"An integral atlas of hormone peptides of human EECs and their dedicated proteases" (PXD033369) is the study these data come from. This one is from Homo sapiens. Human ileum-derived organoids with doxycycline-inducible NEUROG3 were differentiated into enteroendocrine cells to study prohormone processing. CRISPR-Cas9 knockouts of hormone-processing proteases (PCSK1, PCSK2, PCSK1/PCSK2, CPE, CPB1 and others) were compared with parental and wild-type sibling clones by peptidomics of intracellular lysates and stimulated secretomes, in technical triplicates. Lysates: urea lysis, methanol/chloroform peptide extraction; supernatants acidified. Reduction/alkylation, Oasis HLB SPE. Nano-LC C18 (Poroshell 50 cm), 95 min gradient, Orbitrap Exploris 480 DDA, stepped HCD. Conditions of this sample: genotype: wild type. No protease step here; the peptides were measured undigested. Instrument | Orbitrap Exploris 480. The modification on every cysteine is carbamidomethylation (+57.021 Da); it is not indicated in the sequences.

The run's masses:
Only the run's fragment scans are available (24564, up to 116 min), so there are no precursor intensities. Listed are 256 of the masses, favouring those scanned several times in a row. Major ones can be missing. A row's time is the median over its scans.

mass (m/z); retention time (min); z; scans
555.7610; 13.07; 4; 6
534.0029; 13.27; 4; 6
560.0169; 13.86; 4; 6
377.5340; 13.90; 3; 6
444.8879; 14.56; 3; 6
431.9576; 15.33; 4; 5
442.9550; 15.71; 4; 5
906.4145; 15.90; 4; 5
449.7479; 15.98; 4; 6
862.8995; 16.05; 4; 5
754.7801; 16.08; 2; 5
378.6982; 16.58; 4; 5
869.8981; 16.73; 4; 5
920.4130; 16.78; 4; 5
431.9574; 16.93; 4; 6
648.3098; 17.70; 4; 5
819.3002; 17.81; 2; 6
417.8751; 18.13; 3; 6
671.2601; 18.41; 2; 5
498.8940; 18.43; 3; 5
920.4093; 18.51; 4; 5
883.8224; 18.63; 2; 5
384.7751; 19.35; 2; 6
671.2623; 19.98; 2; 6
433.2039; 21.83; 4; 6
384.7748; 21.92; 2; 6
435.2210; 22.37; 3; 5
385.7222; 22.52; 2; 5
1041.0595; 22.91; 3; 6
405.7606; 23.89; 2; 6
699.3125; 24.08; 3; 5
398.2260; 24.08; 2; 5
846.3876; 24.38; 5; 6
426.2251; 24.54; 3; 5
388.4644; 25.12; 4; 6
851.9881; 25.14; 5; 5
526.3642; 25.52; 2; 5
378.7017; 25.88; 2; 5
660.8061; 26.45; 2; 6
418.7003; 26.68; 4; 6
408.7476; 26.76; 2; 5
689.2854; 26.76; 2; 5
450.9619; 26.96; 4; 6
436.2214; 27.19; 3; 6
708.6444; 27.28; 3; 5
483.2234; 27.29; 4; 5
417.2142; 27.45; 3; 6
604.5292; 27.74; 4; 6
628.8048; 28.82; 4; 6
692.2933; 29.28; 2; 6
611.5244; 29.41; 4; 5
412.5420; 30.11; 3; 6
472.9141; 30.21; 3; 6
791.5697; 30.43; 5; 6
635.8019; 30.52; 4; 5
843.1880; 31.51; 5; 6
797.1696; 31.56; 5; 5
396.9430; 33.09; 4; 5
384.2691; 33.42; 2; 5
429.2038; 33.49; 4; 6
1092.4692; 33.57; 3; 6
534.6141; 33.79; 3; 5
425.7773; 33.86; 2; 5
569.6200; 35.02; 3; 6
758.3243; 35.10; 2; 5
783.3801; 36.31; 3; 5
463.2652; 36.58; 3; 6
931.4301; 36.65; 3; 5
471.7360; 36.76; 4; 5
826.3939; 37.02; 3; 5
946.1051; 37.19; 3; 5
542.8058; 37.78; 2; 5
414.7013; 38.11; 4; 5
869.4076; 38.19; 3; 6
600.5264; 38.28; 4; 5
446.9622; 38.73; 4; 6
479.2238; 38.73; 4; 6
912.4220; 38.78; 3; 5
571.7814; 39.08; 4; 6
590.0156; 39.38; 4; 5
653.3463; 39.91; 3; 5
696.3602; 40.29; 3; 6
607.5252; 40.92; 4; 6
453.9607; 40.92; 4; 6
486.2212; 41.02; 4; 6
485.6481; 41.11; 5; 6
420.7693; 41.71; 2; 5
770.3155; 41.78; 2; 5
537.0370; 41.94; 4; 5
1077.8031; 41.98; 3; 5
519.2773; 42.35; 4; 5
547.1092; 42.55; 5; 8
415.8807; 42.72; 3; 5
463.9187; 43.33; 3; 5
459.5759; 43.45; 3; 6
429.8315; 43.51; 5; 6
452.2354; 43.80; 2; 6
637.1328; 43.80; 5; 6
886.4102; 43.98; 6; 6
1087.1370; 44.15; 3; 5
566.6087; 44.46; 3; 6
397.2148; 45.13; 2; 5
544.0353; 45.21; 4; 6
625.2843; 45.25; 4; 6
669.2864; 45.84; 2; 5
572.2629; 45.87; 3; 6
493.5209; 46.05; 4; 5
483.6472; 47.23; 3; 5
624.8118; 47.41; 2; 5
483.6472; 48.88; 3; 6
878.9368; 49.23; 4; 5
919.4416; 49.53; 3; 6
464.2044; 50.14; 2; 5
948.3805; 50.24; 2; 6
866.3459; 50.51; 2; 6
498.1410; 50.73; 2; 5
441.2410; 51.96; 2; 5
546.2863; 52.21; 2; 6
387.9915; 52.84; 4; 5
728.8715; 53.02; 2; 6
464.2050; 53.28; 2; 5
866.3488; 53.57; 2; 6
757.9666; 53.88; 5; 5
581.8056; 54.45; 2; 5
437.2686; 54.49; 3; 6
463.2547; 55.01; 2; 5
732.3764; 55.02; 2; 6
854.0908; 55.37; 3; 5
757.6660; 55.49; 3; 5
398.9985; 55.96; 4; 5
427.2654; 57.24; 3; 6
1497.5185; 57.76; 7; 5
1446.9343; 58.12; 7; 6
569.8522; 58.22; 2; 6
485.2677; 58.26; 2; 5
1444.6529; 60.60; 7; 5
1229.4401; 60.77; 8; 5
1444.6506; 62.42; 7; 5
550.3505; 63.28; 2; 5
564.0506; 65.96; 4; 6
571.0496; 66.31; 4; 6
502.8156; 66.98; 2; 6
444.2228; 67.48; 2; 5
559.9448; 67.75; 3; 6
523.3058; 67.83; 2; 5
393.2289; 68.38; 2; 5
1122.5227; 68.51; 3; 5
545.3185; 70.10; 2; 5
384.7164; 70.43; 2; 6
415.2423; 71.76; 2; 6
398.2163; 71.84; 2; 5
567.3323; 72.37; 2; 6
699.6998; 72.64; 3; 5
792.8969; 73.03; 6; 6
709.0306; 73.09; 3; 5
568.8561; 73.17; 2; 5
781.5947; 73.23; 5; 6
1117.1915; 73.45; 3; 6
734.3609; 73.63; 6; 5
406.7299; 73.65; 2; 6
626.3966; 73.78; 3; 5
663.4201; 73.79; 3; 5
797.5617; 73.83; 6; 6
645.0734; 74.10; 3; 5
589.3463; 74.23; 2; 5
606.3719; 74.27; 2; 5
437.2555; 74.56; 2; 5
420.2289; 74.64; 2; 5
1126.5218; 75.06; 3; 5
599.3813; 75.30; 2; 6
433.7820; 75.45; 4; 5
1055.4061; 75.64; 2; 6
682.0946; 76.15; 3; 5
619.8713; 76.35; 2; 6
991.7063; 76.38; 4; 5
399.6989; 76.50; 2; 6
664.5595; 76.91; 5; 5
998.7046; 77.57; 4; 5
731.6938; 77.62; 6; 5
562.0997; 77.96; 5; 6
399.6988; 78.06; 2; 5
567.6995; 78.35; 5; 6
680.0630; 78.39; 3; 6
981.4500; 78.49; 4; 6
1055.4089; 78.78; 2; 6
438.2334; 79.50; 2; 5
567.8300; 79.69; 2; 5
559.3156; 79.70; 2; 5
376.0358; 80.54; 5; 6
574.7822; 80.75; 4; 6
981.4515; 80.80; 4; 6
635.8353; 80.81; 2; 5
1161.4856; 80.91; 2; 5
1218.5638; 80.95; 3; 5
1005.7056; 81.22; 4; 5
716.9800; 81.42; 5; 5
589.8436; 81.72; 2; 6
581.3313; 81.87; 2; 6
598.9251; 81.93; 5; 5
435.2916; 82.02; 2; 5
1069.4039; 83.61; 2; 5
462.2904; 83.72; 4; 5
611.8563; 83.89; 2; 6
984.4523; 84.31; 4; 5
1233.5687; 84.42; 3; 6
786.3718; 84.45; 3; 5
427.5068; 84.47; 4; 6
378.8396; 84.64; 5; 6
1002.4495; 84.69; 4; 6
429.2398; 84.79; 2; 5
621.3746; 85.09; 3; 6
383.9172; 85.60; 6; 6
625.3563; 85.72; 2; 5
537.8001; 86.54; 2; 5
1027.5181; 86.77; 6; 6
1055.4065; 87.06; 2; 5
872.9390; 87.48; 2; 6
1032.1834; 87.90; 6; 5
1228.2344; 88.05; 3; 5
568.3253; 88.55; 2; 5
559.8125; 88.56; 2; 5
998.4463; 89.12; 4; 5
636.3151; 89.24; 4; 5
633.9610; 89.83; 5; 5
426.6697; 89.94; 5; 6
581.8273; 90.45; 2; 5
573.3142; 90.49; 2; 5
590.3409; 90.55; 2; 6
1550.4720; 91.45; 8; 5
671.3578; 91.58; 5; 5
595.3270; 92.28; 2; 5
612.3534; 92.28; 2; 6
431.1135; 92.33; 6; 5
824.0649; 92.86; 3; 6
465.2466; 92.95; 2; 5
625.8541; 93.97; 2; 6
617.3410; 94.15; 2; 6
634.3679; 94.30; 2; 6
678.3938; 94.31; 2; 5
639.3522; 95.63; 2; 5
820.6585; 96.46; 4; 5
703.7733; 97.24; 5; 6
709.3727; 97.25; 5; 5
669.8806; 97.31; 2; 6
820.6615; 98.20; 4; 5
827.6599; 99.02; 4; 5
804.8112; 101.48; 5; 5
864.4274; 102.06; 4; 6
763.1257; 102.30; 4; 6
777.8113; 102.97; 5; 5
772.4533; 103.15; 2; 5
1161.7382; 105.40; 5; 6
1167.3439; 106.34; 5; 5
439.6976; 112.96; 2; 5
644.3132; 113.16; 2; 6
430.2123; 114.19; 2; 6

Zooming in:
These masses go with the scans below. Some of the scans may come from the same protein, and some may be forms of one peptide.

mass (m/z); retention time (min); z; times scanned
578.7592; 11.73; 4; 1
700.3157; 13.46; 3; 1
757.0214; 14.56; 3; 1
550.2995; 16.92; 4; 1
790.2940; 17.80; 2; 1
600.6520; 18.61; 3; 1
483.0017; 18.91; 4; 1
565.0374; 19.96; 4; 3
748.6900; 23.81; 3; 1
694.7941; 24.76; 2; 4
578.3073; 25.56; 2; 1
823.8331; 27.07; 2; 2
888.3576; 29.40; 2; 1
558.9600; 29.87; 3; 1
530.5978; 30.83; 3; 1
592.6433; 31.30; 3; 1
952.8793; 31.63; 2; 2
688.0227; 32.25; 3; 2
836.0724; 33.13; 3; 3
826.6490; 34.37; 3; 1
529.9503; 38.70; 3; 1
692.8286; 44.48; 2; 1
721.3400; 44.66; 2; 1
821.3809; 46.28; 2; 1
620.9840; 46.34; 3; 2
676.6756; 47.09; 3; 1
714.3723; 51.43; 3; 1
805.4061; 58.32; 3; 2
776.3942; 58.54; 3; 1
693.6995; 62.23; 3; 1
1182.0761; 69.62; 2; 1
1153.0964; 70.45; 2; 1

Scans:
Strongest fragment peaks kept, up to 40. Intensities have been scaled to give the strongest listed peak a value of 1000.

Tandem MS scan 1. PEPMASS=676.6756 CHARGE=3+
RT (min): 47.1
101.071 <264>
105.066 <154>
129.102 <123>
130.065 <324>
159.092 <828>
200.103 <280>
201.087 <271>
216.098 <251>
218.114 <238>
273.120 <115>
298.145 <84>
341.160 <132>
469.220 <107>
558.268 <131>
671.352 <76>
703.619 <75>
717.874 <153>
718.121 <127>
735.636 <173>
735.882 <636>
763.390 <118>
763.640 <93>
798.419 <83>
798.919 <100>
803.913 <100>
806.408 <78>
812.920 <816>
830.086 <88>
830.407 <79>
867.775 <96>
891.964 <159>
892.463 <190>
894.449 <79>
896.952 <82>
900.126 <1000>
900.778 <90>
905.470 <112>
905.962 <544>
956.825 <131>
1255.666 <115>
Proposed sequence: SQGLVDREKGLSAEPGWQA [90%]
From: Chromogranin-A (CHGA, P10645)
Peak assignments: 159.092: W immonium; 812.920: b16 2+; 735.882: b14 2+; 905.962: b17 2+; 200.103: y2-H2O; 201.087: y2-NH3; 101.071: Q immonium; 216.098: b2; 218.114: y2; 341.160: int. PGW; 558.268: y5; 273.120: b3; 469.220: int. PGWQ; 803.913: b16-H2O 2+; 896.952: b17-H2O 2+

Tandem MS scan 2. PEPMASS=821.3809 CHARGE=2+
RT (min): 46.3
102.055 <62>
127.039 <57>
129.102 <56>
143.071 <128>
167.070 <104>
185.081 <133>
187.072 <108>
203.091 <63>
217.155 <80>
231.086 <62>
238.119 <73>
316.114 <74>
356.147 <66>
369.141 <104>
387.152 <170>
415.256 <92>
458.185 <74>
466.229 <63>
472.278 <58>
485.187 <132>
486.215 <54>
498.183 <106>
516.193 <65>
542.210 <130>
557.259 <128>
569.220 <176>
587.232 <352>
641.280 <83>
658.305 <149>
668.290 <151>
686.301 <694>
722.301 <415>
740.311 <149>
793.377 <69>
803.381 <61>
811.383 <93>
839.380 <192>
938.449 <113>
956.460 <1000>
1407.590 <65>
Proposed sequence: EAGEEAVPEEEGPTVV [90%]
From: Chromogranin-A (CHGA, P10645)
Peak assignments: 956.460: y9; 686.301: b7; 587.232: b6; 569.220: b6-H2O; 387.152: b4; 668.290: b7-H2O; 658.305: a7; 485.187: int. PEEE; 542.210: int. PEEEG; 938.449: y9-H2O; 187.072: int. GE; 498.183: b5-H2O; 369.141: b4-H2O; 415.256: y4; 217.155: y2; 316.114: int. GEE; 356.147: int. PEE; 1407.590: b14-H2O; 516.193: b5; 102.055: a1; 472.278: y5

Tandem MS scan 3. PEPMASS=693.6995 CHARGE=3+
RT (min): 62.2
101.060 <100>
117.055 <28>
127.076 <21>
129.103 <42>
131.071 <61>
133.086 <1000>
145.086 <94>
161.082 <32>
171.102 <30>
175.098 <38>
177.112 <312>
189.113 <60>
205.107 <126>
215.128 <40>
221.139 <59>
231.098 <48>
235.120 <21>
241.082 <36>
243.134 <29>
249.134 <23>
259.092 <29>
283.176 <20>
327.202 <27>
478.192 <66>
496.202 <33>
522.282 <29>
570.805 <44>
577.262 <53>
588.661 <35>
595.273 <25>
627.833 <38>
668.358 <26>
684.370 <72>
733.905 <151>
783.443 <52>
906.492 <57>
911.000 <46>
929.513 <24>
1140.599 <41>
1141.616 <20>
Proposed sequence: EEGPTVVLNPHPSLGYKEI [90%]
From: Chromogranin-A (CHGA, P10645)
Peak assignments: 733.905: y13 2+; 684.370: y12 2+; 906.492: y8; 783.443: y14 2+; 231.098: a2; 911.000: y17 2+; 570.805: y10 2+; 1140.599: y10; 627.833: y11 2+; 241.082: b2-H2O; 588.661: y16 3+; 496.202: b5-H2O; 243.134: y2-H2O; 522.282: y9 2+; 259.092: b2; 327.202: int. VLN; 595.273: b6-H2O

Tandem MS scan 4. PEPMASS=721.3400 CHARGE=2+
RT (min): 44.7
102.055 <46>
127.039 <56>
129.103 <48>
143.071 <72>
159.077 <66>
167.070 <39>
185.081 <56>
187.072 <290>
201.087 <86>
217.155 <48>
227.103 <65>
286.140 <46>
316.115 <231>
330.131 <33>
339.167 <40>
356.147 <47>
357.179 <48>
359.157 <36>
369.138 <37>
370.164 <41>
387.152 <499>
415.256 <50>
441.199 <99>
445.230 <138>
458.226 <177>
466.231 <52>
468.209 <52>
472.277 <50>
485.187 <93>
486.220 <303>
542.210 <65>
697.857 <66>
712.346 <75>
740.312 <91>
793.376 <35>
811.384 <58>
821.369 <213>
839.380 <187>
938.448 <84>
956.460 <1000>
Compared with scan 2, this peptide measures about 200.08 Da lighter. Recurring here: scan 2's y2, y4, y5 and y9. Moved by the same mass: scan 2's b4 to 187.072 (b2 here), b5 to 316.115 (b3 here), b6 to 387.152 (b4 here), b7 to 486.220 (b5 here).
Proposed sequence: GEEAVPEEEGPTVV [99%]
From: Chromogranin-A (CHGA, P10645)
Peak assignments: 956.460: y9; 387.152: b4; 486.220: b5; 187.072: b2; 316.115: b3; 458.226: a5; 485.187: int. PEEE; 201.087: int. EA; 938.448: y9-H2O; 159.077: a2; 227.103: int. PE; 542.210: int. PEEEG; 468.209: b5-H2O; 415.256: y4; 472.277: y5; 217.155: y2; 356.147: int. PEE; 102.055: E immonium; 369.138: b4-H2O; 359.157: a4; 330.131: int. EEA

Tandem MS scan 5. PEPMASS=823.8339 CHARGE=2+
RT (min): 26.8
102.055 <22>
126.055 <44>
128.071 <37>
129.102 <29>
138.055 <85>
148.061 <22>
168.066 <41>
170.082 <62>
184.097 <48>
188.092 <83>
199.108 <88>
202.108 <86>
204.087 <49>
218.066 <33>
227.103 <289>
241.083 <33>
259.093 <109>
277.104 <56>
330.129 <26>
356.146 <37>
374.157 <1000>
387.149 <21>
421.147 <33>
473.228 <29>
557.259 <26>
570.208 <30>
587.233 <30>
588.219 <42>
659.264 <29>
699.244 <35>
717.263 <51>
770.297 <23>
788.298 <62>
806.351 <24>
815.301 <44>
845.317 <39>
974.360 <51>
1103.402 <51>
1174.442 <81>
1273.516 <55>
Proposed sequence: EEEEAEAGEEAVPEE [99%]
From: Chromogranin-A (CHGA, P10645)
Peak assignments: 374.157: y3; 227.103: int. PE; 259.093: b2; 199.108: int. PE-CO; 1174.442: b11; 788.298: b7; 277.104: y2; 1273.516: b12; 717.263: b6; 1103.402: b10; 974.360: b9; 588.219: b5; 845.317: b8; 356.146: y3-H2O; 699.244: b6-H2O; 241.083: b2-H2O; 570.208: b5-H2O; 473.228: y4; 330.129: int. EEA; 102.055: a1; 148.061: y1; 387.149: int. EAGE

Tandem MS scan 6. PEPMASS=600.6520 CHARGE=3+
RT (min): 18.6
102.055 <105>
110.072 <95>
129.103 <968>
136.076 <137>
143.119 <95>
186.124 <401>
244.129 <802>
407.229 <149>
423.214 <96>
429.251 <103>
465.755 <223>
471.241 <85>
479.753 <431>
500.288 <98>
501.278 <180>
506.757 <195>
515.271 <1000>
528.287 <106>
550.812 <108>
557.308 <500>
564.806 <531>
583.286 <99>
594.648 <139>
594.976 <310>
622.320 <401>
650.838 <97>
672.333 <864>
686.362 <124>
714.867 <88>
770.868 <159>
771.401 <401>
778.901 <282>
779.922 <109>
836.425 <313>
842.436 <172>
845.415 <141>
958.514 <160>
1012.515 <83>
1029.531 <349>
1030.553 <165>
Proposed sequence: KGESRSEALAVDGAGKPGA [99%]
From: Chromogranin-A (CHGA, P10645)
Peak assignments: 515.271: b10 2+; 672.333: y8; 244.129: y3; 564.806: b11 2+; 557.308: y7; 479.753: b9 2+; 186.124: b2; 622.320: b12 2+; 771.401: y9; 1029.531: b10; 836.425: y18 2+; 594.976: precursor-NH3 3+; 778.901: b16 2+; 506.757: b10-NH3 2+; 842.436: y10; 958.514: b9; 845.415: b8; 594.648: precursor-H2O 3+; 102.055: E immonium; 429.251: y5; 500.288: y6; 650.838: b13 2+; 423.214: b8 2+; 714.867: b15 2+; 471.241: b9-NH3 2+; 1012.515: b10-NH3

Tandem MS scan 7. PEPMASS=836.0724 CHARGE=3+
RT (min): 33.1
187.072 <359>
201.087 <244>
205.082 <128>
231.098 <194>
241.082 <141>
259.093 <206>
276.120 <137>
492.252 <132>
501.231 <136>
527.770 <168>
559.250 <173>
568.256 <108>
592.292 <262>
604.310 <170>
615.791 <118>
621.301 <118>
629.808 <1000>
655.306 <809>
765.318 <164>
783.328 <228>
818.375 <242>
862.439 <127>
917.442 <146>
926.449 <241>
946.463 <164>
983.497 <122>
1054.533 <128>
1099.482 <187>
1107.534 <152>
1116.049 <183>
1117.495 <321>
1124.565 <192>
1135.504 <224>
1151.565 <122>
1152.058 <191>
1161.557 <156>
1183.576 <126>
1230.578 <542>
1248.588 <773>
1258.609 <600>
Proposed sequence: EEATNTHPPASLPSQKYPGPQAEG [90%]
From: Chromogranin-A (CHGA, P10645)
Peak assignments: 629.808: y12 2+; 655.306: y7; 1248.588: b12; 1258.609: y12; 1230.578: b12-H2O; 187.072: y2-H2O; 1117.495: b11-H2O; 201.087: int. EA; 818.375: y8; 926.449: b17 2+; 783.328: b7; 1135.504: b11; 259.093: b2; 231.098: a2; 1124.565: y22 2+; 1152.058: b22 2+ iso1; 1116.049: b21 2+; 559.250: b11-H2O 2+; 604.310: int. PSQKY; 946.463: y9; 765.318: b7-H2O; 1161.557: y11; 1107.534: b21-NH3 2+; 917.442: b17-H2O 2+; 241.082: b2-H2O; 276.120: y3; 501.231: y5; 205.082: y2; 862.439: y17 2+; 1151.565: b22 2+; 621.301: y12-NH3 2+; 615.791: b12-H2O 2+; 568.256: b11 2+

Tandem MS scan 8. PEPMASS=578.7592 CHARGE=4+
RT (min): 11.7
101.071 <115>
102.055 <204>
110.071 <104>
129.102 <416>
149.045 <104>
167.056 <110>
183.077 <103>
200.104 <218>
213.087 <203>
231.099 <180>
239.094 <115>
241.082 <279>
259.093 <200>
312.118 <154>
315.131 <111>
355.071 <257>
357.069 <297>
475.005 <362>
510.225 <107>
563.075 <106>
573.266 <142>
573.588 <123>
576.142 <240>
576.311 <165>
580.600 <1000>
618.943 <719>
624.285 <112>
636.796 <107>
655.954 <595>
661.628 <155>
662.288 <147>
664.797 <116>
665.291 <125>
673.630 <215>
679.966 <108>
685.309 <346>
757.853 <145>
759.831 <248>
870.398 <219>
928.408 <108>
Proposed sequence: EEAQDPEGKGEQEHSQQKEE [90%]
From: Chromogranin-A (CHGA, P10645)
Peak assignments: 580.600: y15 3+; 618.943: y16 3+; 685.309: y18 3+; 241.082: b2-H2O; 870.398: y15 2+; 200.104: int. AQ; 102.055: a1; 213.087: int. DP; 259.093: b2; 231.099: a2; 661.628: y17 3+; 312.118: b3-H2O; 664.797: y11 2+; 101.071: Q immonium; 315.131: int. AQD; 110.071: H immonium

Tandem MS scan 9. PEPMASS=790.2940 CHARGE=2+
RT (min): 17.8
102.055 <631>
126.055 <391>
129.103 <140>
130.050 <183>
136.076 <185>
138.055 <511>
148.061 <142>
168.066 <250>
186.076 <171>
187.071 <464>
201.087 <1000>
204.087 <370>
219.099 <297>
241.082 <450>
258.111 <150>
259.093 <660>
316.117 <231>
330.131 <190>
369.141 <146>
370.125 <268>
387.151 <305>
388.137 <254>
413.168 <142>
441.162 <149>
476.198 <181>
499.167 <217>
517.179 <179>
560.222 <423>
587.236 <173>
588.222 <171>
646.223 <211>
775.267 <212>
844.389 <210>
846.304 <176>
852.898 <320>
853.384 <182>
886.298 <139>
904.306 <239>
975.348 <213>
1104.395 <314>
Proposed sequence: EEEEEEEAEAGEEA [99%]
From: Chromogranin-A (CHGA, P10645)
Peak assignments: 201.087: y2-H2O; 259.093: b2; 102.055: a1; 187.071: int. GE; 241.082: b2-H2O; 1104.395: b9; 387.151: y4-H2O; 219.099: y2; 370.125: b3-H2O; 388.137: b3; 904.306: b7; 316.117: int. GEE; 499.167: b4-H2O; 975.348: b8; 775.267: b6; 646.223: b5; 330.131: y3-H2O; 476.198: y5; 517.179: b4; 587.236: y6-H2O; 258.111: int. EAG; 886.298: b7-H2O

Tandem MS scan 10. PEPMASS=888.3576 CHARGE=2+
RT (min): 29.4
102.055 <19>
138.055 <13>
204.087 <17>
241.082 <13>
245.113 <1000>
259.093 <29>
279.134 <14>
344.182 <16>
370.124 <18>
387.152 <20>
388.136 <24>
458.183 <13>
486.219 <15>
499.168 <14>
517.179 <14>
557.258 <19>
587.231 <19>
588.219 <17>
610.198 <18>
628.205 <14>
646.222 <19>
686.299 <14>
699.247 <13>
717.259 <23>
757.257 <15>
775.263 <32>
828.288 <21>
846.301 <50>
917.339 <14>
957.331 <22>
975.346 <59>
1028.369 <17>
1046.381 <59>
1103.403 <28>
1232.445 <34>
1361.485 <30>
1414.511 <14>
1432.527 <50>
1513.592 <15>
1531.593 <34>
Proposed sequence: EEEEEEAEAGEEAVPE [99%]
From: Chromogranin-A (CHGA, P10645)
Peak assignments: 245.113: y2; 975.346: b8; 1046.381: b9; 846.301: b7; 1432.527: b13; 1232.445: b11; 1531.593: b14; 775.263: b6; 1361.485: b12; 259.093: b2; 1103.403: b10; 388.136: b3; 957.331: b8-H2O; 828.288: b7-H2O; 387.152: int. EAGE; 646.222: b5; 102.055: a1; 370.124: b3-H2O; 1028.369: b9-H2O; 344.182: y3; 757.257: b6-H2O; 1513.592: b14-H2O; 628.205: b5-H2O; 499.168: b4-H2O; 517.179: b4; 1414.511: b13-H2O; 241.082: b2-H2O

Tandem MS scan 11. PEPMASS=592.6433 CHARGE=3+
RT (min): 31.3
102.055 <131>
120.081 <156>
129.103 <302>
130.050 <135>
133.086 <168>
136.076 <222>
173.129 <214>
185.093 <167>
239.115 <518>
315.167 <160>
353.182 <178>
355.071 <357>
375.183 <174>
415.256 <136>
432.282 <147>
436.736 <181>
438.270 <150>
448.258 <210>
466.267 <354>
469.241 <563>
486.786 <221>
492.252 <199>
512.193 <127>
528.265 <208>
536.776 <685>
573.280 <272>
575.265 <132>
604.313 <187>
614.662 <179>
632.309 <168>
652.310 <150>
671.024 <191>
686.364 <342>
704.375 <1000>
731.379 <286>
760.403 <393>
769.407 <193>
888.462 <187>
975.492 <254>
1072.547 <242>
Proposed sequence: THPPASLPSQKYPGPQA [99%]
From: Chromogranin-A (CHGA, P10645)
Peak assignments: 704.375: b7; 536.776: y10 2+; 469.241: y5; 239.115: b2; 760.403: y7; 466.267: int. PPASL; 686.364: b7-H2O; 731.379: b14 2+; 573.280: b6-H2O; 975.492: y9; 1072.547: y10; 136.076: Y immonium; 528.265: y10-NH3 2+; 769.407: y15 2+; 888.462: b9; 604.313: int. PSQKY; 353.182: int. PPAS; 632.309: y6; 185.093: int. PS; 315.167: y3

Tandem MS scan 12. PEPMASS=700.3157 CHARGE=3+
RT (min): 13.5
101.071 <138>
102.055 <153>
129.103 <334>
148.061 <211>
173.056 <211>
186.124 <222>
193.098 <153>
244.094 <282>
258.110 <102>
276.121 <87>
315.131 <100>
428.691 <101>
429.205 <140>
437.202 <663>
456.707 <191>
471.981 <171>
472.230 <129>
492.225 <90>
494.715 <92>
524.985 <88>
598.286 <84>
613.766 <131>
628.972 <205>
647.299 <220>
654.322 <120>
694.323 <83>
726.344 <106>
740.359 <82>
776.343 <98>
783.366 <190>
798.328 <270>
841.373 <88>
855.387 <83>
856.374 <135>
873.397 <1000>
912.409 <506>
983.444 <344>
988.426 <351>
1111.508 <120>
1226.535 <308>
Proposed sequence: DGAGKPGAEEAQDPEGKGEQE [99%]
From: Chromogranin-A (CHGA, P10645)
Peak assignments: 873.397: y8; 437.202: y8 2+; 912.409: b10; 988.426: y9; 983.444: b11; 1226.535: b13; 244.094: b3; 186.124: int. GK; 647.299: y6; 148.061: y1; 173.056: b2; 456.707: b10 2+; 783.366: b9; 102.055: E immonium; 429.205: b5; 101.071: Q immonium; 856.374: y8-NH3; 613.766: b13 2+; 654.322: b8; 1111.508: b12; 258.110: y2-H2O; 428.691: y8-NH3 2+; 315.131: int. AQD; 776.343: y7; 494.715: y9 2+; 492.225: b11 2+; 276.121: y2; 598.286: int. PEGKGE; 855.387: y8-H2O

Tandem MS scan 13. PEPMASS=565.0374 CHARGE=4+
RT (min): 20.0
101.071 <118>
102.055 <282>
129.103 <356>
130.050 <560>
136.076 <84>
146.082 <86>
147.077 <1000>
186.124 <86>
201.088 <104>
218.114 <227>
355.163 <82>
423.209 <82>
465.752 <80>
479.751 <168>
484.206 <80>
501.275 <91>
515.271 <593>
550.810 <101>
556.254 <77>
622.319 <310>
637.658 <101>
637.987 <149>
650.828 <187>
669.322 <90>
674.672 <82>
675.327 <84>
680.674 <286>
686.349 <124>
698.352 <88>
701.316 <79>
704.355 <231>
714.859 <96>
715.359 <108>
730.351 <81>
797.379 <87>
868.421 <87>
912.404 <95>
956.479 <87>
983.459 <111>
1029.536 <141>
Against scan 6, this peptide measures about 457.19 Da heavier. Shared peaks include that scan's b2, b8 2+, b9 2+, b10, b10 2+, b12 2+, b13 2+ and b15 2+. Shifted by that mass: that scan's y3 to 701.316 (y7 here).
Proposed sequence: KGESRSEALAVDGAGKPGAEEAQ [99%]
From: Chromogranin-A (CHGA, P10645)
Peak assignments: 147.077: y1; 515.271: b10 2+; 130.050: y1-NH3; 622.319: b12 2+; 680.674: b21 3+; 102.055: E immonium; 704.355: b22 3+; 218.114: y2; 650.828: b13 2+; 479.751: b9 2+; 637.987: b20 3+ iso1; 1029.536: b10; 686.349: b14 2+; 101.071: Q immonium; 715.359: b15 2+ iso1; 201.088: y2-NH3; 637.658: b20 3+; 714.859: b15 2+; 868.421: y9-H2O; 186.124: b2; 423.209: b8 2+; 355.163: int. PGAE; 484.206: int. PGAEE; 701.316: y7; 556.254: y12-H2O 2+

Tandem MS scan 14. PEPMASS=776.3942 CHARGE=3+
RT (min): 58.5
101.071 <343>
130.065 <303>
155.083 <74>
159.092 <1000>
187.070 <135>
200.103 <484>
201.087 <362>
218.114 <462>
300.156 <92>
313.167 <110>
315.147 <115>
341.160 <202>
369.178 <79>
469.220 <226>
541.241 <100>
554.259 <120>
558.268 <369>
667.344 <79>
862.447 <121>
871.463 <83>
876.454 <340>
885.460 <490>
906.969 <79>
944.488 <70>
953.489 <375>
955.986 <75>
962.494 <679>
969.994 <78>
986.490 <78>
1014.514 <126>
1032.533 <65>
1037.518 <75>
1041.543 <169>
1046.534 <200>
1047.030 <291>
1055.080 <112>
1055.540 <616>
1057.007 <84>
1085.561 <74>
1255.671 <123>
Compared with scan 1, this peptide measures about 299.16 Da heavier. Recurring here: scan 1's y2 and y5. Moved by the same mass, divided by the ion's charge: that scan's b14 2+ to 885.460 (b17 2+ here), b16 2+ to 962.494 (b19 2+ here).
Proposed sequence: EGLSQGLVDREKGLSAEPGWQA [90%]
From: Chromogranin-A (CHGA, P10645)
Peak assignments: 159.092: W immonium; 962.494: b19 2+; 885.460: b17 2+; 200.103: y2-H2O; 218.114: y2; 953.489: b19-H2O 2+; 558.268: y5; 201.087: y2-NH3; 101.071: Q immonium; 876.454: b17-H2O 2+; 1047.030: b20-NH3 2+; 469.220: int. PGWQ; 341.160: int. PGW; 1046.534: b20-H2O 2+; 187.070: b2; 1014.514: y19 2+; 554.259: b6-H2O; 315.147: int. WQ; 541.241: y5-NH3; 300.156: b3; 906.969: y17 2+; 369.178: b4-H2O; 667.344: b7-H2O; 155.083: int. PG

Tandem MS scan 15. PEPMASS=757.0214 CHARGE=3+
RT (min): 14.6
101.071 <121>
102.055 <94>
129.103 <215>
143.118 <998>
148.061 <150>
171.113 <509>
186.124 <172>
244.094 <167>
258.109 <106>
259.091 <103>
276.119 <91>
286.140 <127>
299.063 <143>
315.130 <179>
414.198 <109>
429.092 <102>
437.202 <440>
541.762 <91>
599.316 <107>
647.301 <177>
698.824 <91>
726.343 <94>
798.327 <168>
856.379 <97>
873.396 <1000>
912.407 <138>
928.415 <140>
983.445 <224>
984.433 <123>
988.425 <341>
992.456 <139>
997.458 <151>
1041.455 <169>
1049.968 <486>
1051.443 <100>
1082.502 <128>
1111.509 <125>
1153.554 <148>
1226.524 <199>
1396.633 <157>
Against scan 12, the neutral mass is about 170.12 Da heavier. The peaks in common include scan 12's y1, y2, y6, y8, y8 2+ and y9. Shifted by that mass, divided by the ion's charge: that scan's b5 to 599.316 (b7 here), b10 to 1082.502 (b12 here), b10 2+ to 541.762 (b12 2+ here), b11 to 1153.554 (b13 here), b13 to 1396.633 (b15 here).
Proposed sequence: AVDGAGKPGAEEAQDPEGKGEQE [99%]
From: Chromogranin-A (CHGA, P10645)
Peak assignments: 873.396: y8; 143.118: a2; 171.113: b2; 1049.968: y21 2+; 437.202: y8 2+; 988.425: y9; 983.445: y20-H2O 2+; 315.130: int. AQD; 647.301: y6; 186.124: int. GK; 1041.455: y21-NH3 2+; 244.094: int. QD; 1396.633: b15; 997.458: b21 2+; 148.061: y1; 1153.554: b13; 928.415: y18 2+; 992.456: y20 2+; 1082.502: b12; 286.140: b3; 101.071: Q immonium; 414.198: b5; 599.316: b7; 258.109: y2-H2O; 259.091: y2-NH3; 856.379: y8-NH3; 102.055: E immonium; 541.762: b12 2+; 698.824: b15 2+; 276.119: y2

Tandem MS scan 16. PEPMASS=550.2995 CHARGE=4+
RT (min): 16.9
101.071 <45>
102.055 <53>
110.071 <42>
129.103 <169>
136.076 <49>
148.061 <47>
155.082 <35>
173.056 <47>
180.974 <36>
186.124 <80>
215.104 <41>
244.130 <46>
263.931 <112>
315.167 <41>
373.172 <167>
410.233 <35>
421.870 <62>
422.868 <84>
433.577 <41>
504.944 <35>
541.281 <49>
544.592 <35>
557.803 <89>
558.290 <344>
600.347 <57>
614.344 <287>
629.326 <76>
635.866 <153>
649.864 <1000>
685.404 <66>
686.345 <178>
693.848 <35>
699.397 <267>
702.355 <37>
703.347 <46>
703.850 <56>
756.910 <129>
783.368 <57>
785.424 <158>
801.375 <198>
Proposed sequence: IRKGESRSEALAVDGAGKPGAE [90%]
From: Chromogranin-A (CHGA, P10645)
Peak assignments: 649.864: b12 2+; 558.290: y6; 614.344: b11 2+; 699.397: b13 2+; 801.375: y9; 686.345: y8; 373.172: y4; 785.424: b15 2+; 756.910: b14 2+; 557.803: b10 2+; 186.124: int. KG; 629.326: y7; 783.368: y9-H2O; 102.055: E immonium; 173.056: int. DG; 148.061: y1; 215.104: int. VD; 315.167: y7 2+; 433.577: b12 3+; 504.944: b14 3+; 155.082: int. PG

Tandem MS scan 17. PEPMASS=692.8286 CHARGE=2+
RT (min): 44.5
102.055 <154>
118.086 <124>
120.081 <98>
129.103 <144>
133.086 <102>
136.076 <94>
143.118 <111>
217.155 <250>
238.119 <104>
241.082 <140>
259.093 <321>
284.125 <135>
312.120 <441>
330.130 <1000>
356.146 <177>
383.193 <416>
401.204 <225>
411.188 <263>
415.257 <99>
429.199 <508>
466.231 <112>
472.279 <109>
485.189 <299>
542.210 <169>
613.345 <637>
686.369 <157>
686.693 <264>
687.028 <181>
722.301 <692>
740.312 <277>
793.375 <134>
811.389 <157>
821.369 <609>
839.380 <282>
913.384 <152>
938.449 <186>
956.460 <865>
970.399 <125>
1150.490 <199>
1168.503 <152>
Against scan 4, this peptide measures about 57.02 Da lighter. Recurring here: scan 4's y2, y4, y5 and y9. Shifted by that mass: scan 4's b3 to 259.093 (b2 here), b4 to 330.130 (b3 here), b5 to 429.199 (b4 here).
Proposed sequence: EEAVPEEEGPTVV [99%]
From: Chromogranin-A (CHGA, P10645)
Peak assignments: 330.130: b3; 956.460: y9; 429.199: b4; 312.120: b3-H2O; 259.093: b2; 485.189: int. PEEE; 411.188: b4-H2O; 217.155: y2; 401.204: a4; 1150.490: b11-H2O; 938.449: y9-H2O; 356.146: int. PEE; 542.210: int. PEEEG; 102.055: a1; 913.384: b8; 1168.503: b11; 241.082: b2-H2O; 284.125: int. EGP; 970.399: b9; 118.086: y1; 472.279: y5; 415.257: y4

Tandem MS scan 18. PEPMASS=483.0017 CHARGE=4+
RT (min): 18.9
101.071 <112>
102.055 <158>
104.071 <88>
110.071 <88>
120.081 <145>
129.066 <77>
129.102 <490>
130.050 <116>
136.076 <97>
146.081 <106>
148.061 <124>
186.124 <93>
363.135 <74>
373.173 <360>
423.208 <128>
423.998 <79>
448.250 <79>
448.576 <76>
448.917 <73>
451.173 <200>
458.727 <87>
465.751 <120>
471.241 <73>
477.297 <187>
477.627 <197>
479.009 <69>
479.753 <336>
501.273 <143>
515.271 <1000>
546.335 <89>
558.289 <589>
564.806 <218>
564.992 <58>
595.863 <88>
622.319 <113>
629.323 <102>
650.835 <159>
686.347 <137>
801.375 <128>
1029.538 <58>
Against scan 6, this peptide measures about 129.04 Da heavier. Recurring here: that scan's b2, b8 2+, b9 2+, b10, b10 2+, b11 2+, b12 2+ and b13 2+. Moved by the same mass: that scan's y3 to 373.173 (y4 here), y6 to 629.323 (y7 here), y7 to 686.347 (y8 here), y8 to 801.375 (y9 here).
Proposed sequence: KGESRSEALAVDGAGKPGAE [99%]
From: Chromogranin-A (CHGA, P10645)
Peak assignments: 515.271: b10 2+; 373.173: y4; 479.753: b9 2+; 564.806: b11 2+; 650.835: b13 2+; 102.055: E immonium; 501.273: y5; 686.347: y8; 423.208: b8 2+; 801.375: y9; 148.061: y1; 130.050: y1-H2O; 622.319: b12 2+; 101.071: int. GA-CO; 629.323: y7; 186.124: b2; 129.066: int. GA; 471.241: b9-NH3 2+; 1029.538: b10

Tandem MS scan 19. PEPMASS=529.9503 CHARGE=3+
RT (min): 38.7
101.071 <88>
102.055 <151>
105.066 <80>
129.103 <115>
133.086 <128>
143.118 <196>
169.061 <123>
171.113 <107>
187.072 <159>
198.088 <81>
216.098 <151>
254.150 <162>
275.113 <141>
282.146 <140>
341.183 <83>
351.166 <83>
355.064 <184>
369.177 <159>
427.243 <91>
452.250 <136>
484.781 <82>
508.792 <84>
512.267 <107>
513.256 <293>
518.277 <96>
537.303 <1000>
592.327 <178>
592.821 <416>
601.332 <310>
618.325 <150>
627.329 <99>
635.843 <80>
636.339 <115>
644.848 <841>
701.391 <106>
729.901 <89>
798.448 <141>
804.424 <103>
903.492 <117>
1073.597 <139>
Compared with scan 14, this peptide measures about 739.33 Da lighter. Recurring here: that scan's b2. Shifted by that mass, divided by the ion's charge: that scan's y17 2+ to 537.303 (y10 2+ here), y19 2+ to 644.848 (y12 2+ here).
Proposed sequence: EGLSQGLVDREKGLS [99%]
From: Chromogranin-A (CHGA, P10645)
Peak assignments: 537.303: y10 2+; 644.848: y12 2+; 592.821: y11-NH3 2+; 601.332: y11 2+; 143.118: int. GL-CO; 592.327: y11-H2O 2+; 187.072: b2; 369.177: b4-H2O; 216.098: int. SQ; 102.055: a1; 282.146: b3-H2O; 1073.597: y10; 452.250: y8 2+; 169.061: b2-H2O; 903.492: y8; 636.339: y12-NH3 2+; 171.113: int. GL; 701.391: y13 2+; 804.424: y7; 729.901: y14 2+; 101.071: Q immonium; 508.792: y9 2+; 198.088: int. SQ-H2O; 635.843: y12-H2O 2+

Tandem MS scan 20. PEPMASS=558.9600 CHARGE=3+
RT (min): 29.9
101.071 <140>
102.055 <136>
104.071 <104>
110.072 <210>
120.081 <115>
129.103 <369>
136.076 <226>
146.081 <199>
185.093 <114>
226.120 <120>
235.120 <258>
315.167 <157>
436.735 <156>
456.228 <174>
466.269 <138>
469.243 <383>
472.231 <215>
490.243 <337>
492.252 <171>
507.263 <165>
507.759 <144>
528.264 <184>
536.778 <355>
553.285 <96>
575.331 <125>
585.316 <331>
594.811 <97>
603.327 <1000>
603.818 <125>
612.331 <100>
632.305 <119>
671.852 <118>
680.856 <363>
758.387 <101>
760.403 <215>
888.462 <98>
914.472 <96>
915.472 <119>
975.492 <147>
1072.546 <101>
Against scan 11, the neutral mass is about 101.05 Da lighter. Recurring here: that scan's y3, y5, y6, y7, y9, y10 and y10 2+. Shifted by that mass, divided by the ion's charge: scan 11's b7 to 603.327 (b6 here), b14 2+ to 680.856 (b13 2+ here).
Proposed sequence: HPPASLPSQKYPGPQA [99%]
From: Chromogranin-A (CHGA, P10645)
Peak assignments: 603.327: b6; 469.243: y5; 680.856: b13 2+; 536.778: y10 2+; 490.243: b5; 585.316: b6-H2O; 235.120: b2; 136.076: Y immonium; 472.231: b5-H2O; 760.403: y7; 110.072: H immonium; 528.264: y10-NH3 2+; 315.167: y3; 975.492: y9; 101.071: Q immonium; 466.269: int. PPASL; 603.818: b11 2+; 575.331: a6; 226.120: int. PQ; 915.472: b9; 632.305: y6; 671.852: b13-H2O 2+; 185.093: int. PS; 1072.546: y10; 888.462: y8; 594.811: b11-H2O 2+; 553.285: precursor-NH3 3+

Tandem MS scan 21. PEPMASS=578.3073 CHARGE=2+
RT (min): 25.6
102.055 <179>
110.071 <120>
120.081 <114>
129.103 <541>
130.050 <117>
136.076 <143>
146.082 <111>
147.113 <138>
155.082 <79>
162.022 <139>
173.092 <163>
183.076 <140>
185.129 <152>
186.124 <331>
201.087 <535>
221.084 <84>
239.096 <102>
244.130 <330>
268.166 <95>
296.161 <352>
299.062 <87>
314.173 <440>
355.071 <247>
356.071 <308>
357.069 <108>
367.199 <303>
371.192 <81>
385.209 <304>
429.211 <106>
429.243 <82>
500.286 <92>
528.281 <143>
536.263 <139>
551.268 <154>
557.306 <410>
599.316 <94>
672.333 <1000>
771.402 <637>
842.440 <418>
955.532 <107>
Against scan 6, this peptide measures about 644.33 Da lighter. Shared peaks include that scan's y3, y5, y6, y7, y8, y9 and y10. Shifted by that mass: scan 6's b8 to 201.087 (b2 here), b9 to 314.173 (b3 here).
Proposed sequence: EALAVDGAGKPGA [99%]
From: Chromogranin-A (CHGA, P10645)
Peak assignments: 672.333: y8; 771.402: y9; 201.087: b2; 314.173: b3; 842.440: y10; 557.306: y7; 296.161: b3-H2O; 186.124: int. GK; 244.130: y3; 385.209: b4; 367.199: b4-H2O; 102.055: a1; 173.092: a2; 185.129: int. AL; 183.076: b2-H2O; 955.532: y11; 500.286: y6; 429.243: y5; 155.082: int. PG

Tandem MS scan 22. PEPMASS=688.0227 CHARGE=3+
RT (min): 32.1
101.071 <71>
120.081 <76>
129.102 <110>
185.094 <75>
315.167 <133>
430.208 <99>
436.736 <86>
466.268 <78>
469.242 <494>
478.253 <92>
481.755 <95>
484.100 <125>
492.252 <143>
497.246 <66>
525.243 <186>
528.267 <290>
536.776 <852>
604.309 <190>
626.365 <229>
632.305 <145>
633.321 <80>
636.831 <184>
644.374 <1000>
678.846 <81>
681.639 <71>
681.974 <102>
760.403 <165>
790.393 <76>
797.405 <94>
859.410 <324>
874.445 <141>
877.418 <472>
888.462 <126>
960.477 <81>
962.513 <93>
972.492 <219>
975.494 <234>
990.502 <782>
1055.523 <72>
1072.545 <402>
Relative to scan 11, this peptide measures about 286.14 Da heavier. Recurring here: scan 11's y3, y5, y6, y7, y9, y10 and y10 2+. Shifted by that mass, divided by the ion's charge: scan 11's b2 to 525.243 (b5 here), b7 to 990.502 (b10 here), b14 2+ to 874.445 (b17 2+ here).
Proposed sequence: ATNTHPPASLPSQKYPGPQA [99%]
From: Chromogranin-A (CHGA, P10645)
Peak assignments: 536.776: y10 2+; 990.502: b10; 469.242: y5; 877.418: b9; 1072.545: y10; 859.410: b9-H2O; 528.267: y10-NH3 2+; 975.494: y9; 972.492: b10-H2O; 604.309: int. PSQKY; 525.243: b5; 636.831: y12 2+; 760.403: y7; 632.305: y6; 874.445: b17 2+; 315.167: y3; 888.462: y8; 430.208: b9-H2O 2+; 797.405: b15 2+; 962.513: a10; 466.268: int. PPASL; 790.393: b8; 185.094: int. PS; 1055.523: y10-NH3; 101.071: Q immonium; 497.246: a5

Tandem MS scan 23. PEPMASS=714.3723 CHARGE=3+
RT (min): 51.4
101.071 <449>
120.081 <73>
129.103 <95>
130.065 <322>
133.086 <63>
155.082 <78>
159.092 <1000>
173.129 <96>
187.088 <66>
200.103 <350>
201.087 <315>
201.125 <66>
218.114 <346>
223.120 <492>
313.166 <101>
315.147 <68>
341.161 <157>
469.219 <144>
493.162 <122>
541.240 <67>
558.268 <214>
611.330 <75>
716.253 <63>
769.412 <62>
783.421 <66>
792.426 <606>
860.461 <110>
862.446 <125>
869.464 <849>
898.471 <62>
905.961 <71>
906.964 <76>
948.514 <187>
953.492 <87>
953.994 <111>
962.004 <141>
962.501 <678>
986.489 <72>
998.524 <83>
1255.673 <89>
Relative to scan 1, the neutral mass is about 113.09 Da heavier. Shared peaks include that scan's y2 and y5. Moved by the same mass, divided by the ion's charge: that scan's b14 2+ to 792.426 (b15 2+ here), b16 2+ to 869.464 (b17 2+ here), b17 2+ to 962.501 (b18 2+ here).
Proposed sequence: LSQGLVDREKGLSAEPGWQA [90%]
From: Chromogranin-A (CHGA, P10645)
Peak assignments: 159.092: W immonium; 869.464: b17 2+; 962.501: b18 2+; 792.426: b15 2+; 101.071: Q immonium; 200.103: y2-H2O; 218.114: y2; 201.087: y2-NH3; 558.268: y5; 341.161: int. PGW; 469.219: int. PGWQ; 953.994: b18-NH3 2+; 860.461: b17-H2O 2+; 173.129: a2; 953.492: b18-H2O 2+; 998.524: b9; 155.082: int. PG; 906.964: y17 2+; 315.147: int. WQ; 541.240: y5-NH3; 783.421: b15-H2O 2+; 201.125: b2

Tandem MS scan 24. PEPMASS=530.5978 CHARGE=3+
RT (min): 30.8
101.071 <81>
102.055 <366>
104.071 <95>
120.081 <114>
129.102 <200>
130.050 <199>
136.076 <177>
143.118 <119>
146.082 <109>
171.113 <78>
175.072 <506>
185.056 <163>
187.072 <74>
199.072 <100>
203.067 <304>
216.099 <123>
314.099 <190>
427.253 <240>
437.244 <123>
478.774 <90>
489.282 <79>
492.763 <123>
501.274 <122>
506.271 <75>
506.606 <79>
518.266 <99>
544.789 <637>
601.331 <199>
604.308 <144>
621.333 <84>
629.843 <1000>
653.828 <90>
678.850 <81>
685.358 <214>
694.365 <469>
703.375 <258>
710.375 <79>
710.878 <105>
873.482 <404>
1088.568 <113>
Proposed sequence: DSEGLSQGLVDREKG [99%]
From: Chromogranin-A (CHGA, P10645)
Peak assignments: 629.843: y12 2+; 544.789: y10 2+; 175.072: a2; 694.365: y13 2+; 873.482: y8; 102.055: E immonium; 203.067: b2; 703.375: y6; 685.358: y6-H2O; 601.331: y11 2+; 314.099: b3-H2O; 185.056: b2-H2O; 604.308: y5; 216.099: int. SQ; 437.244: y8 2+; 492.763: y9-NH3 2+; 501.274: y9 2+; 143.118: int. GL-CO; 1088.568: y10; 621.333: y12-NH3 2+; 101.071: Q immonium; 489.282: y4; 171.113: int. GL; 187.072: int. EG

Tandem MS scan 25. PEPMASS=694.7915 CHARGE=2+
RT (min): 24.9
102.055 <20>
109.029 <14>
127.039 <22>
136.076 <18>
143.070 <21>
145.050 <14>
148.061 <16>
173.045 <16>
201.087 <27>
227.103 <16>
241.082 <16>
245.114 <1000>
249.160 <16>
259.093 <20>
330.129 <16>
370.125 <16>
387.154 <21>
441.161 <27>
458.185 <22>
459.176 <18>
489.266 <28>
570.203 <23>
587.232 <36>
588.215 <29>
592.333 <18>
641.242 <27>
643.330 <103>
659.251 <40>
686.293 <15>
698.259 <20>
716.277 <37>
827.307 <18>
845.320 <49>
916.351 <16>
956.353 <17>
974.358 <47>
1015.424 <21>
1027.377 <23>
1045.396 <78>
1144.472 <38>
Compared with scan 5, the neutral mass is about 258.08 Da lighter. Recurring here: scan 5's b2 and y1. Moved by the same mass: scan 5's b6 to 459.176 (b4 here), b9 to 716.277 (b7 here), b10 to 845.320 (b8 here).
Proposed sequence: EEEAEAGEEAVPE [99%]
From: Chromogranin-A (CHGA, P10645)
Peak assignments: 245.114: y2; 1045.396: b10; 845.320: b8; 974.358: b9; 659.251: b6; 1144.472: b11; 716.277: b7; 588.215: b5; 441.161: b4-H2O; 201.087: int. EA; 641.242: b6-H2O; 570.203: b5-H2O; 1027.377: b10-H2O; 387.154: int. EAGE; 102.055: a1; 259.093: b2; 698.259: b7-H2O; 827.307: b8-H2O; 459.176: b4; 956.353: b9-H2O; 370.125: b3-H2O; 227.103: y2-H2O; 241.082: b2-H2O; 148.061: y1; 330.129: int. EEA

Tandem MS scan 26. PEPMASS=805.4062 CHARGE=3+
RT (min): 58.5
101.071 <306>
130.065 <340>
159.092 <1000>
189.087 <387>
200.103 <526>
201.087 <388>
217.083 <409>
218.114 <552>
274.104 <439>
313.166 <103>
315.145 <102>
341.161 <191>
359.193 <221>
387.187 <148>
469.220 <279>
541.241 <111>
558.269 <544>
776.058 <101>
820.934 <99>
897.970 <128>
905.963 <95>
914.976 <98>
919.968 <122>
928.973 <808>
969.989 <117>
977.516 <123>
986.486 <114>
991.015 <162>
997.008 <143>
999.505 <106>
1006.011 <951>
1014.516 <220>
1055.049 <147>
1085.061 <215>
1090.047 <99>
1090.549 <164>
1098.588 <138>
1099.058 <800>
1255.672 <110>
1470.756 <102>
Relative to scan 14, this peptide measures about 87.04 Da heavier. Recurring here: that scan's y2, y5 and y19 2+. Shifted by that mass, divided by the ion's charge: that scan's b2 to 274.104 (b3 here), b3 to 387.187 (b4 here), b17 2+ to 928.973 (b18 2+ here), b19 2+ to 1006.011 (b20 2+ here).
Proposed sequence: SEGLSQGLVDREKGLSAEPGWQA [90%]
From: Chromogranin-A (CHGA, P10645)
Peak assignments: 159.092: W immonium; 1006.011: b20 2+; 928.973: b18 2+; 1099.058: b21 2+; 218.114: y2; 558.269: y5; 200.103: y2-H2O; 274.104: b3; 217.083: b2; 201.087: y2-NH3; 189.087: a2; 101.071: Q immonium; 469.220: int. PGWQ; 359.193: a4; 1014.516: y19 2+; 341.161: int. PGW; 1090.549: b21-NH3 2+; 387.187: b4; 997.008: b20-H2O 2+; 897.970: y17-H2O 2+; 919.968: b18-H2O 2+; 986.486: b10; 541.241: y5-NH3; 315.145: int. WQ; 1090.047: b21-H2O 2+

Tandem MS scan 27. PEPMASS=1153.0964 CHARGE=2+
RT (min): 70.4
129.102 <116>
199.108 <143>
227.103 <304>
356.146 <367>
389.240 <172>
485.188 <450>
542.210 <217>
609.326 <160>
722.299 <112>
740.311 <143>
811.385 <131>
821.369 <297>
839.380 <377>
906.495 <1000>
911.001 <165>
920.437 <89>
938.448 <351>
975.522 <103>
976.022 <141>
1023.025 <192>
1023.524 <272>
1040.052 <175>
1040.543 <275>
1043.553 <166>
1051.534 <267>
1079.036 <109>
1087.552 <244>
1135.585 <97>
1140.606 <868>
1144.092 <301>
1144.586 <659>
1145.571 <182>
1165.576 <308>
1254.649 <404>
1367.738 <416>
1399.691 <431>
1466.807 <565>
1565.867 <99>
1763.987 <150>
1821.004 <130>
Against scan 3, this peptide measures about 226.10 Da heavier. The peaks in common include that scan's y8, y10 and y17 2+. Shifted by that mass: scan 3's b2 to 485.188 (b4 here).
Proposed sequence: PEEEGPTVVLNPHPSLGYKEI [99%]
From: Chromogranin-A (CHGA, P10645)
Peak assignments: 906.495: y8; 1140.606: y10; 1144.586: precursor-NH3 2+; 1466.807: y13; 485.188: b4; 1399.691: b13; 1367.738: y12; 1254.649: y11; 839.380: b8; 356.146: b3; 938.448: b9; 1165.576: b11; 227.103: b2; 1144.092: precursor-H2O 2+; 821.369: b8-H2O; 1023.524: b19 2+ iso1; 1051.534: b10; 1087.552: b20 2+; 542.210: b5; 1023.025: b19 2+; 1040.052: y19 2+; 389.240: y3; 1043.553: y9; 911.001: y17 2+; 609.326: y5; 1763.987: y16; 199.108: a2; 740.311: b7; 976.022: y18 2+ iso1; 811.385: a8; 1821.004: y17; 722.299: b7-H2O; 1079.036: b20-NH3 2+; 975.522: y18 2+; 1565.867: y14; 920.437: b9-H2O

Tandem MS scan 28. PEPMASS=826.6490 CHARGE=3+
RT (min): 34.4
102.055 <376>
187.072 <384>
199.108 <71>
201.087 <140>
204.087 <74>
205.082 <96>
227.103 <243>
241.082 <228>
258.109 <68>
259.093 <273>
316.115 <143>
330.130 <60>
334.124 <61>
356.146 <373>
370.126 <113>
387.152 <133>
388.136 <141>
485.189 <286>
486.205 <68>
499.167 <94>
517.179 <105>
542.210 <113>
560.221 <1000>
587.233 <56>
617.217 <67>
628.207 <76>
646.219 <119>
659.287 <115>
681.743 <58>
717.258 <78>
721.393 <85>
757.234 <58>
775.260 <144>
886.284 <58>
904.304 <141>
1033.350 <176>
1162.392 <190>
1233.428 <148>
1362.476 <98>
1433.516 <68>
Against scan 10, the neutral mass is about 702.22 Da heavier. The peaks in common include that scan's b2, b3, b4, b5 and b6.
Proposed sequence: EEEEEEEEEAEAGEEAVPEEEG [99%]
From: Chromogranin-A (CHGA, P10645)
Peak assignments: 560.221: y5; 187.072: y2-H2O; 102.055: a1; 356.146: int. PEE; 485.189: int. PEEE; 259.093: b2; 227.103: int. PE; 241.082: b2-H2O; 1162.392: b9; 1033.350: b8; 1233.428: b10; 775.260: b6; 316.115: y3-H2O; 904.304: b7; 388.136: b3; 201.087: int. EA; 387.152: int. EAGE; 646.219: b5; 659.287: y6; 542.210: y5-H2O; 370.126: b3-H2O; 517.179: b4; 1362.476: b11; 205.082: y2; 499.167: b4-H2O; 628.207: b5-H2O; 199.108: int. PE-CO; 1433.516: b12; 258.109: int. EAG; 334.124: y3; 330.130: int. EEA

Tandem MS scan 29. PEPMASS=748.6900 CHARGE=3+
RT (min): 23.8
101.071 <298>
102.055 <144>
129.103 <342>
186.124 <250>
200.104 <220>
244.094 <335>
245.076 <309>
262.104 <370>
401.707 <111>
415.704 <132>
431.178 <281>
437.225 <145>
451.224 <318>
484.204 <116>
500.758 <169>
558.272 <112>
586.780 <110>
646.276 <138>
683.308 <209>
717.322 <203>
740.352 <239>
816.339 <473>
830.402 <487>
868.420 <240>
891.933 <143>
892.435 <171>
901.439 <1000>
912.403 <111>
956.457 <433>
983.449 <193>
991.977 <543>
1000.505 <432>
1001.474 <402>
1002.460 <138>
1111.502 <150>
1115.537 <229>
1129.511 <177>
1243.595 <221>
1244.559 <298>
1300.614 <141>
Proposed sequence: GESRSEALAVDGAGKPGAEEAQD [99%]
From: Chromogranin-A (CHGA, P10645)
Peak assignments: 901.439: b9; 991.977: b21 2+; 830.402: b8; 816.339: y8; 956.457: b20 2+; 1000.505: b10; 262.104: y2; 244.094: y2-H2O; 451.224: b9 2+; 245.076: y2-NH3; 101.071: Q immonium; 186.124: int. GK; 1115.537: b11; 1243.595: b13; 200.104: int. AQ; 717.322: b7; 983.449: y10-H2O; 1129.511: y12; 892.435: b19 2+ iso1; 500.758: b10 2+; 1111.502: y12-H2O; 102.055: E immonium; 891.933: b19 2+; 1300.614: b14; 646.276: b6; 415.704: b8 2+; 484.204: int. PGAEE; 558.272: b11 2+; 586.780: b12 2+

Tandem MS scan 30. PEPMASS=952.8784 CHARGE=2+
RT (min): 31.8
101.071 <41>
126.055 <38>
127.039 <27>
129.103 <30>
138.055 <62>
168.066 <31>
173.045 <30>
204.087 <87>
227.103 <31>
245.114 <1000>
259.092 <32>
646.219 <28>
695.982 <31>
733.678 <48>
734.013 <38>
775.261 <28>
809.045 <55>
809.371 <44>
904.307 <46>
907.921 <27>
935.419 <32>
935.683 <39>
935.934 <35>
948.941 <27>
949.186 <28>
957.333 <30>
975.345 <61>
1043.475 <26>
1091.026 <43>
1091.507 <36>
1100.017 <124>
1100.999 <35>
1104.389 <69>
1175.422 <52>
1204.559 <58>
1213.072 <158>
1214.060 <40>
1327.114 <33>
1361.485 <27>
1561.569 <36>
Compared with scan 10, this peptide measures about 129.04 Da heavier. Shared peaks include that scan's b2, b5, b6 and y2. Shifted by that mass: that scan's b7 to 975.345 (b8 here), b8 to 1104.389 (b9 here), b9 to 1175.422 (b10 here), b11 to 1361.485 (b12 here), b13 to 1561.569 (b14 here).
Proposed sequence: EEEEEEEAEAGEEAVPE [99%]
From: Chromogranin-A (CHGA, P10645)
Peak assignments: 245.114: y2; 1104.389: b9; 975.345: b8; 1175.422: b10; 904.307: b7; 1561.569: b14; 259.092: b2; 227.103: y2-H2O; 957.333: b8-H2O; 646.219: b5; 775.261: b6; 1361.485: b12

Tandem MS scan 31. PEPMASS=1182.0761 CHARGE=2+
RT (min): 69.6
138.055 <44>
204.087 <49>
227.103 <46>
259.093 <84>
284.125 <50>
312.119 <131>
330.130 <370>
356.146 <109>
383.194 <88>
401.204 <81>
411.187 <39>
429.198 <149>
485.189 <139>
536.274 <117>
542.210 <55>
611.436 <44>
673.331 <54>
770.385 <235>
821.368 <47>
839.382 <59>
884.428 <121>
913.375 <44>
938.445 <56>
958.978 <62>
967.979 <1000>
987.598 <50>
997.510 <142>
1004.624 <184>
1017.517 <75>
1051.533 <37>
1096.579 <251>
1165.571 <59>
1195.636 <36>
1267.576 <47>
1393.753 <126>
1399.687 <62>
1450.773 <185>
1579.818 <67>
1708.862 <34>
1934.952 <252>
Relative to scan 17, this peptide measures about 978.49 Da heavier. Recurring here: scan 17's b2, b3, b4 and b8. Shifted by that mass: that scan's y1 to 1096.579 (y10 here), y4 to 1393.753 (y13 here), y5 to 1450.773 (y14 here), y9 to 1934.952 (y18 here).
Proposed sequence: EEAVPEEEGPTVVLNPHPSLGY [99%]
From: Chromogranin-A (CHGA, P10645)
Peak assignments: 967.979: y18 2+; 330.130: b3; 1934.952: y18; 1096.579: y10; 770.385: y7; 1450.773: y14; 429.198: b4; 997.510: y9; 485.189: int. PEEE; 312.119: b3-H2O; 1393.753: y13; 884.428: y8; 536.274: y5; 356.146: int. PEE; 259.093: b2; 401.204: a4; 1017.517: y19 2+; 1579.818: y15; 958.978: y18-H2O 2+; 542.210: int. PEEEG; 673.331: y6; 284.125: int. EGP; 1267.576: b12; 227.103: int. PE; 913.375: b8; 411.187: b4-H2O; 1708.862: y16

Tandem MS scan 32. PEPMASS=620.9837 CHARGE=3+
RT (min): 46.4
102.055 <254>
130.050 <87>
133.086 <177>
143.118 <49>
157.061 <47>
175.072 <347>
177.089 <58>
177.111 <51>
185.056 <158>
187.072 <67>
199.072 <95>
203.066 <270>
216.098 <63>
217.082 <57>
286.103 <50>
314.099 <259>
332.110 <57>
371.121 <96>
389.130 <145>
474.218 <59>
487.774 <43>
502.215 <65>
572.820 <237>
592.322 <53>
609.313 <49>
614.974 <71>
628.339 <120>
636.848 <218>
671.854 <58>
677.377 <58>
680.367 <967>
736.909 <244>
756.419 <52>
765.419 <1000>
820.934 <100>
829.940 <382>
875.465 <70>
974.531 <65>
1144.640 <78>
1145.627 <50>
Against scan 24, this peptide measures about 271.16 Da heavier. Recurring here: scan 24's b2. Moved by the same mass, divided by the ion's charge: scan 24's y5 to 875.465 (y8 here), y6 to 974.531 (y9 here), y8 to 1144.640 (y11 here), y8 2+ to 572.820 (y11 2+ here), y9 2+ to 636.848 (y12 2+ here).
Proposed sequence: DSEGLSQGLVDREKGLSA [99%]
From: Chromogranin-A (CHGA, P10645)
Peak assignments: 765.419: y15 2+; 680.367: y13 2+; 829.940: y16 2+; 175.072: a2; 203.066: b2; 314.099: b3-H2O; 102.055: E immonium; 736.909: y14 2+; 572.820: y11 2+; 636.848: y12 2+; 185.056: b2-H2O; 389.130: b4; 628.339: y12-NH3 2+; 820.934: y16-H2O 2+; 371.121: b4-H2O; 199.072: int. SE-H2O; 1144.640: y11; 614.974: precursor-H2O 3+; 875.465: y8; 187.072: int. EG; 974.531: y9; 502.215: b5; 216.098: int. SQ; 474.218: a5; 177.089: y2; 671.854: y13-NH3 2+; 217.082: int. SE; 332.110: b3; 756.419: y15-H2O 2+; 487.774: y9 2+

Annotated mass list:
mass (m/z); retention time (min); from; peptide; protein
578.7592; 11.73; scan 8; EEAQDPEGKGEQEHSQQKEE; CHGA
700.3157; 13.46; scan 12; DGAGKPGAEEAQDPEGKGEQE; CHGA
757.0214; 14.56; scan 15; AVDGAGKPGAEEAQDPEGKGEQE; CHGA
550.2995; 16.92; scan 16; IRKGESRSEALAVDGAGKPGAE; CHGA
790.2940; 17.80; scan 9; EEEEEEEAEAGEEA; CHGA
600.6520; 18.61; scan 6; KGESRSEALAVDGAGKPGA; CHGA
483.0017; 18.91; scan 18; KGESRSEALAVDGAGKPGAE; CHGA
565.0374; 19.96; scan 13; KGESRSEALAVDGAGKPGAEEAQ; CHGA
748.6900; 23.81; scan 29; GESRSEALAVDGAGKPGAEEAQD; CHGA
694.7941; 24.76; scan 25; EEEAEAGEEAVPE; CHGA
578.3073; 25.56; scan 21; EALAVDGAGKPGA; CHGA
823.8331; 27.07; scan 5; EEEEAEAGEEAVPEE; CHGA
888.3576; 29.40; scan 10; EEEEEEAEAGEEAVPE; CHGA
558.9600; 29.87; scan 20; HPPASLPSQKYPGPQA; CHGA
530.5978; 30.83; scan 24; DSEGLSQGLVDREKG; CHGA
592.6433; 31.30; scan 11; THPPASLPSQKYPGPQA; CHGA
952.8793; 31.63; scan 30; EEEEEEEAEAGEEAVPE; CHGA
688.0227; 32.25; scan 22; ATNTHPPASLPSQKYPGPQA; CHGA
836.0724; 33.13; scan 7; EEATNTHPPASLPSQKYPGPQAEG; CHGA
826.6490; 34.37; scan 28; EEEEEEEEEAEAGEEAVPEEEG; CHGA
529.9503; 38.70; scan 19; EGLSQGLVDREKGLS; CHGA
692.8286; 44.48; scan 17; EEAVPEEEGPTVV; CHGA
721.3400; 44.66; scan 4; GEEAVPEEEGPTVV; CHGA
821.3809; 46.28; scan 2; EAGEEAVPEEEGPTVV; CHGA
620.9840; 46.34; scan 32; DSEGLSQGLVDREKGLSA; CHGA
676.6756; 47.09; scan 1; SQGLVDREKGLSAEPGWQA; CHGA
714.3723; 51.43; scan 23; LSQGLVDREKGLSAEPGWQA; CHGA
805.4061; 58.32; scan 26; SEGLSQGLVDREKGLSAEPGWQA; CHGA
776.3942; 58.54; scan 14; EGLSQGLVDREKGLSAEPGWQA; CHGA
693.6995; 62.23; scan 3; EEGPTVVLNPHPSLGYKEI; CHGA
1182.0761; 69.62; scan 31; EEAVPEEEGPTVVLNPHPSLGY; CHGA
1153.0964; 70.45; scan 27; PEEEGPTVVLNPHPSLGYKEI; CHGA

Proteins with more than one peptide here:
- Scans 1, 2, 3, 4, 5, 6, 7, 8, 9, 10, 11, 12, 13, 14, 15, 16, 17, 18, 19, 20, 21, 22, 23, 24, 25, 26, 27, 28, 29, 30, 31 and 32: 32 peptides of Chromogranin-A (CHGA, P10645). These scans cover residues 178-225 and 228-305 of its 457 residues.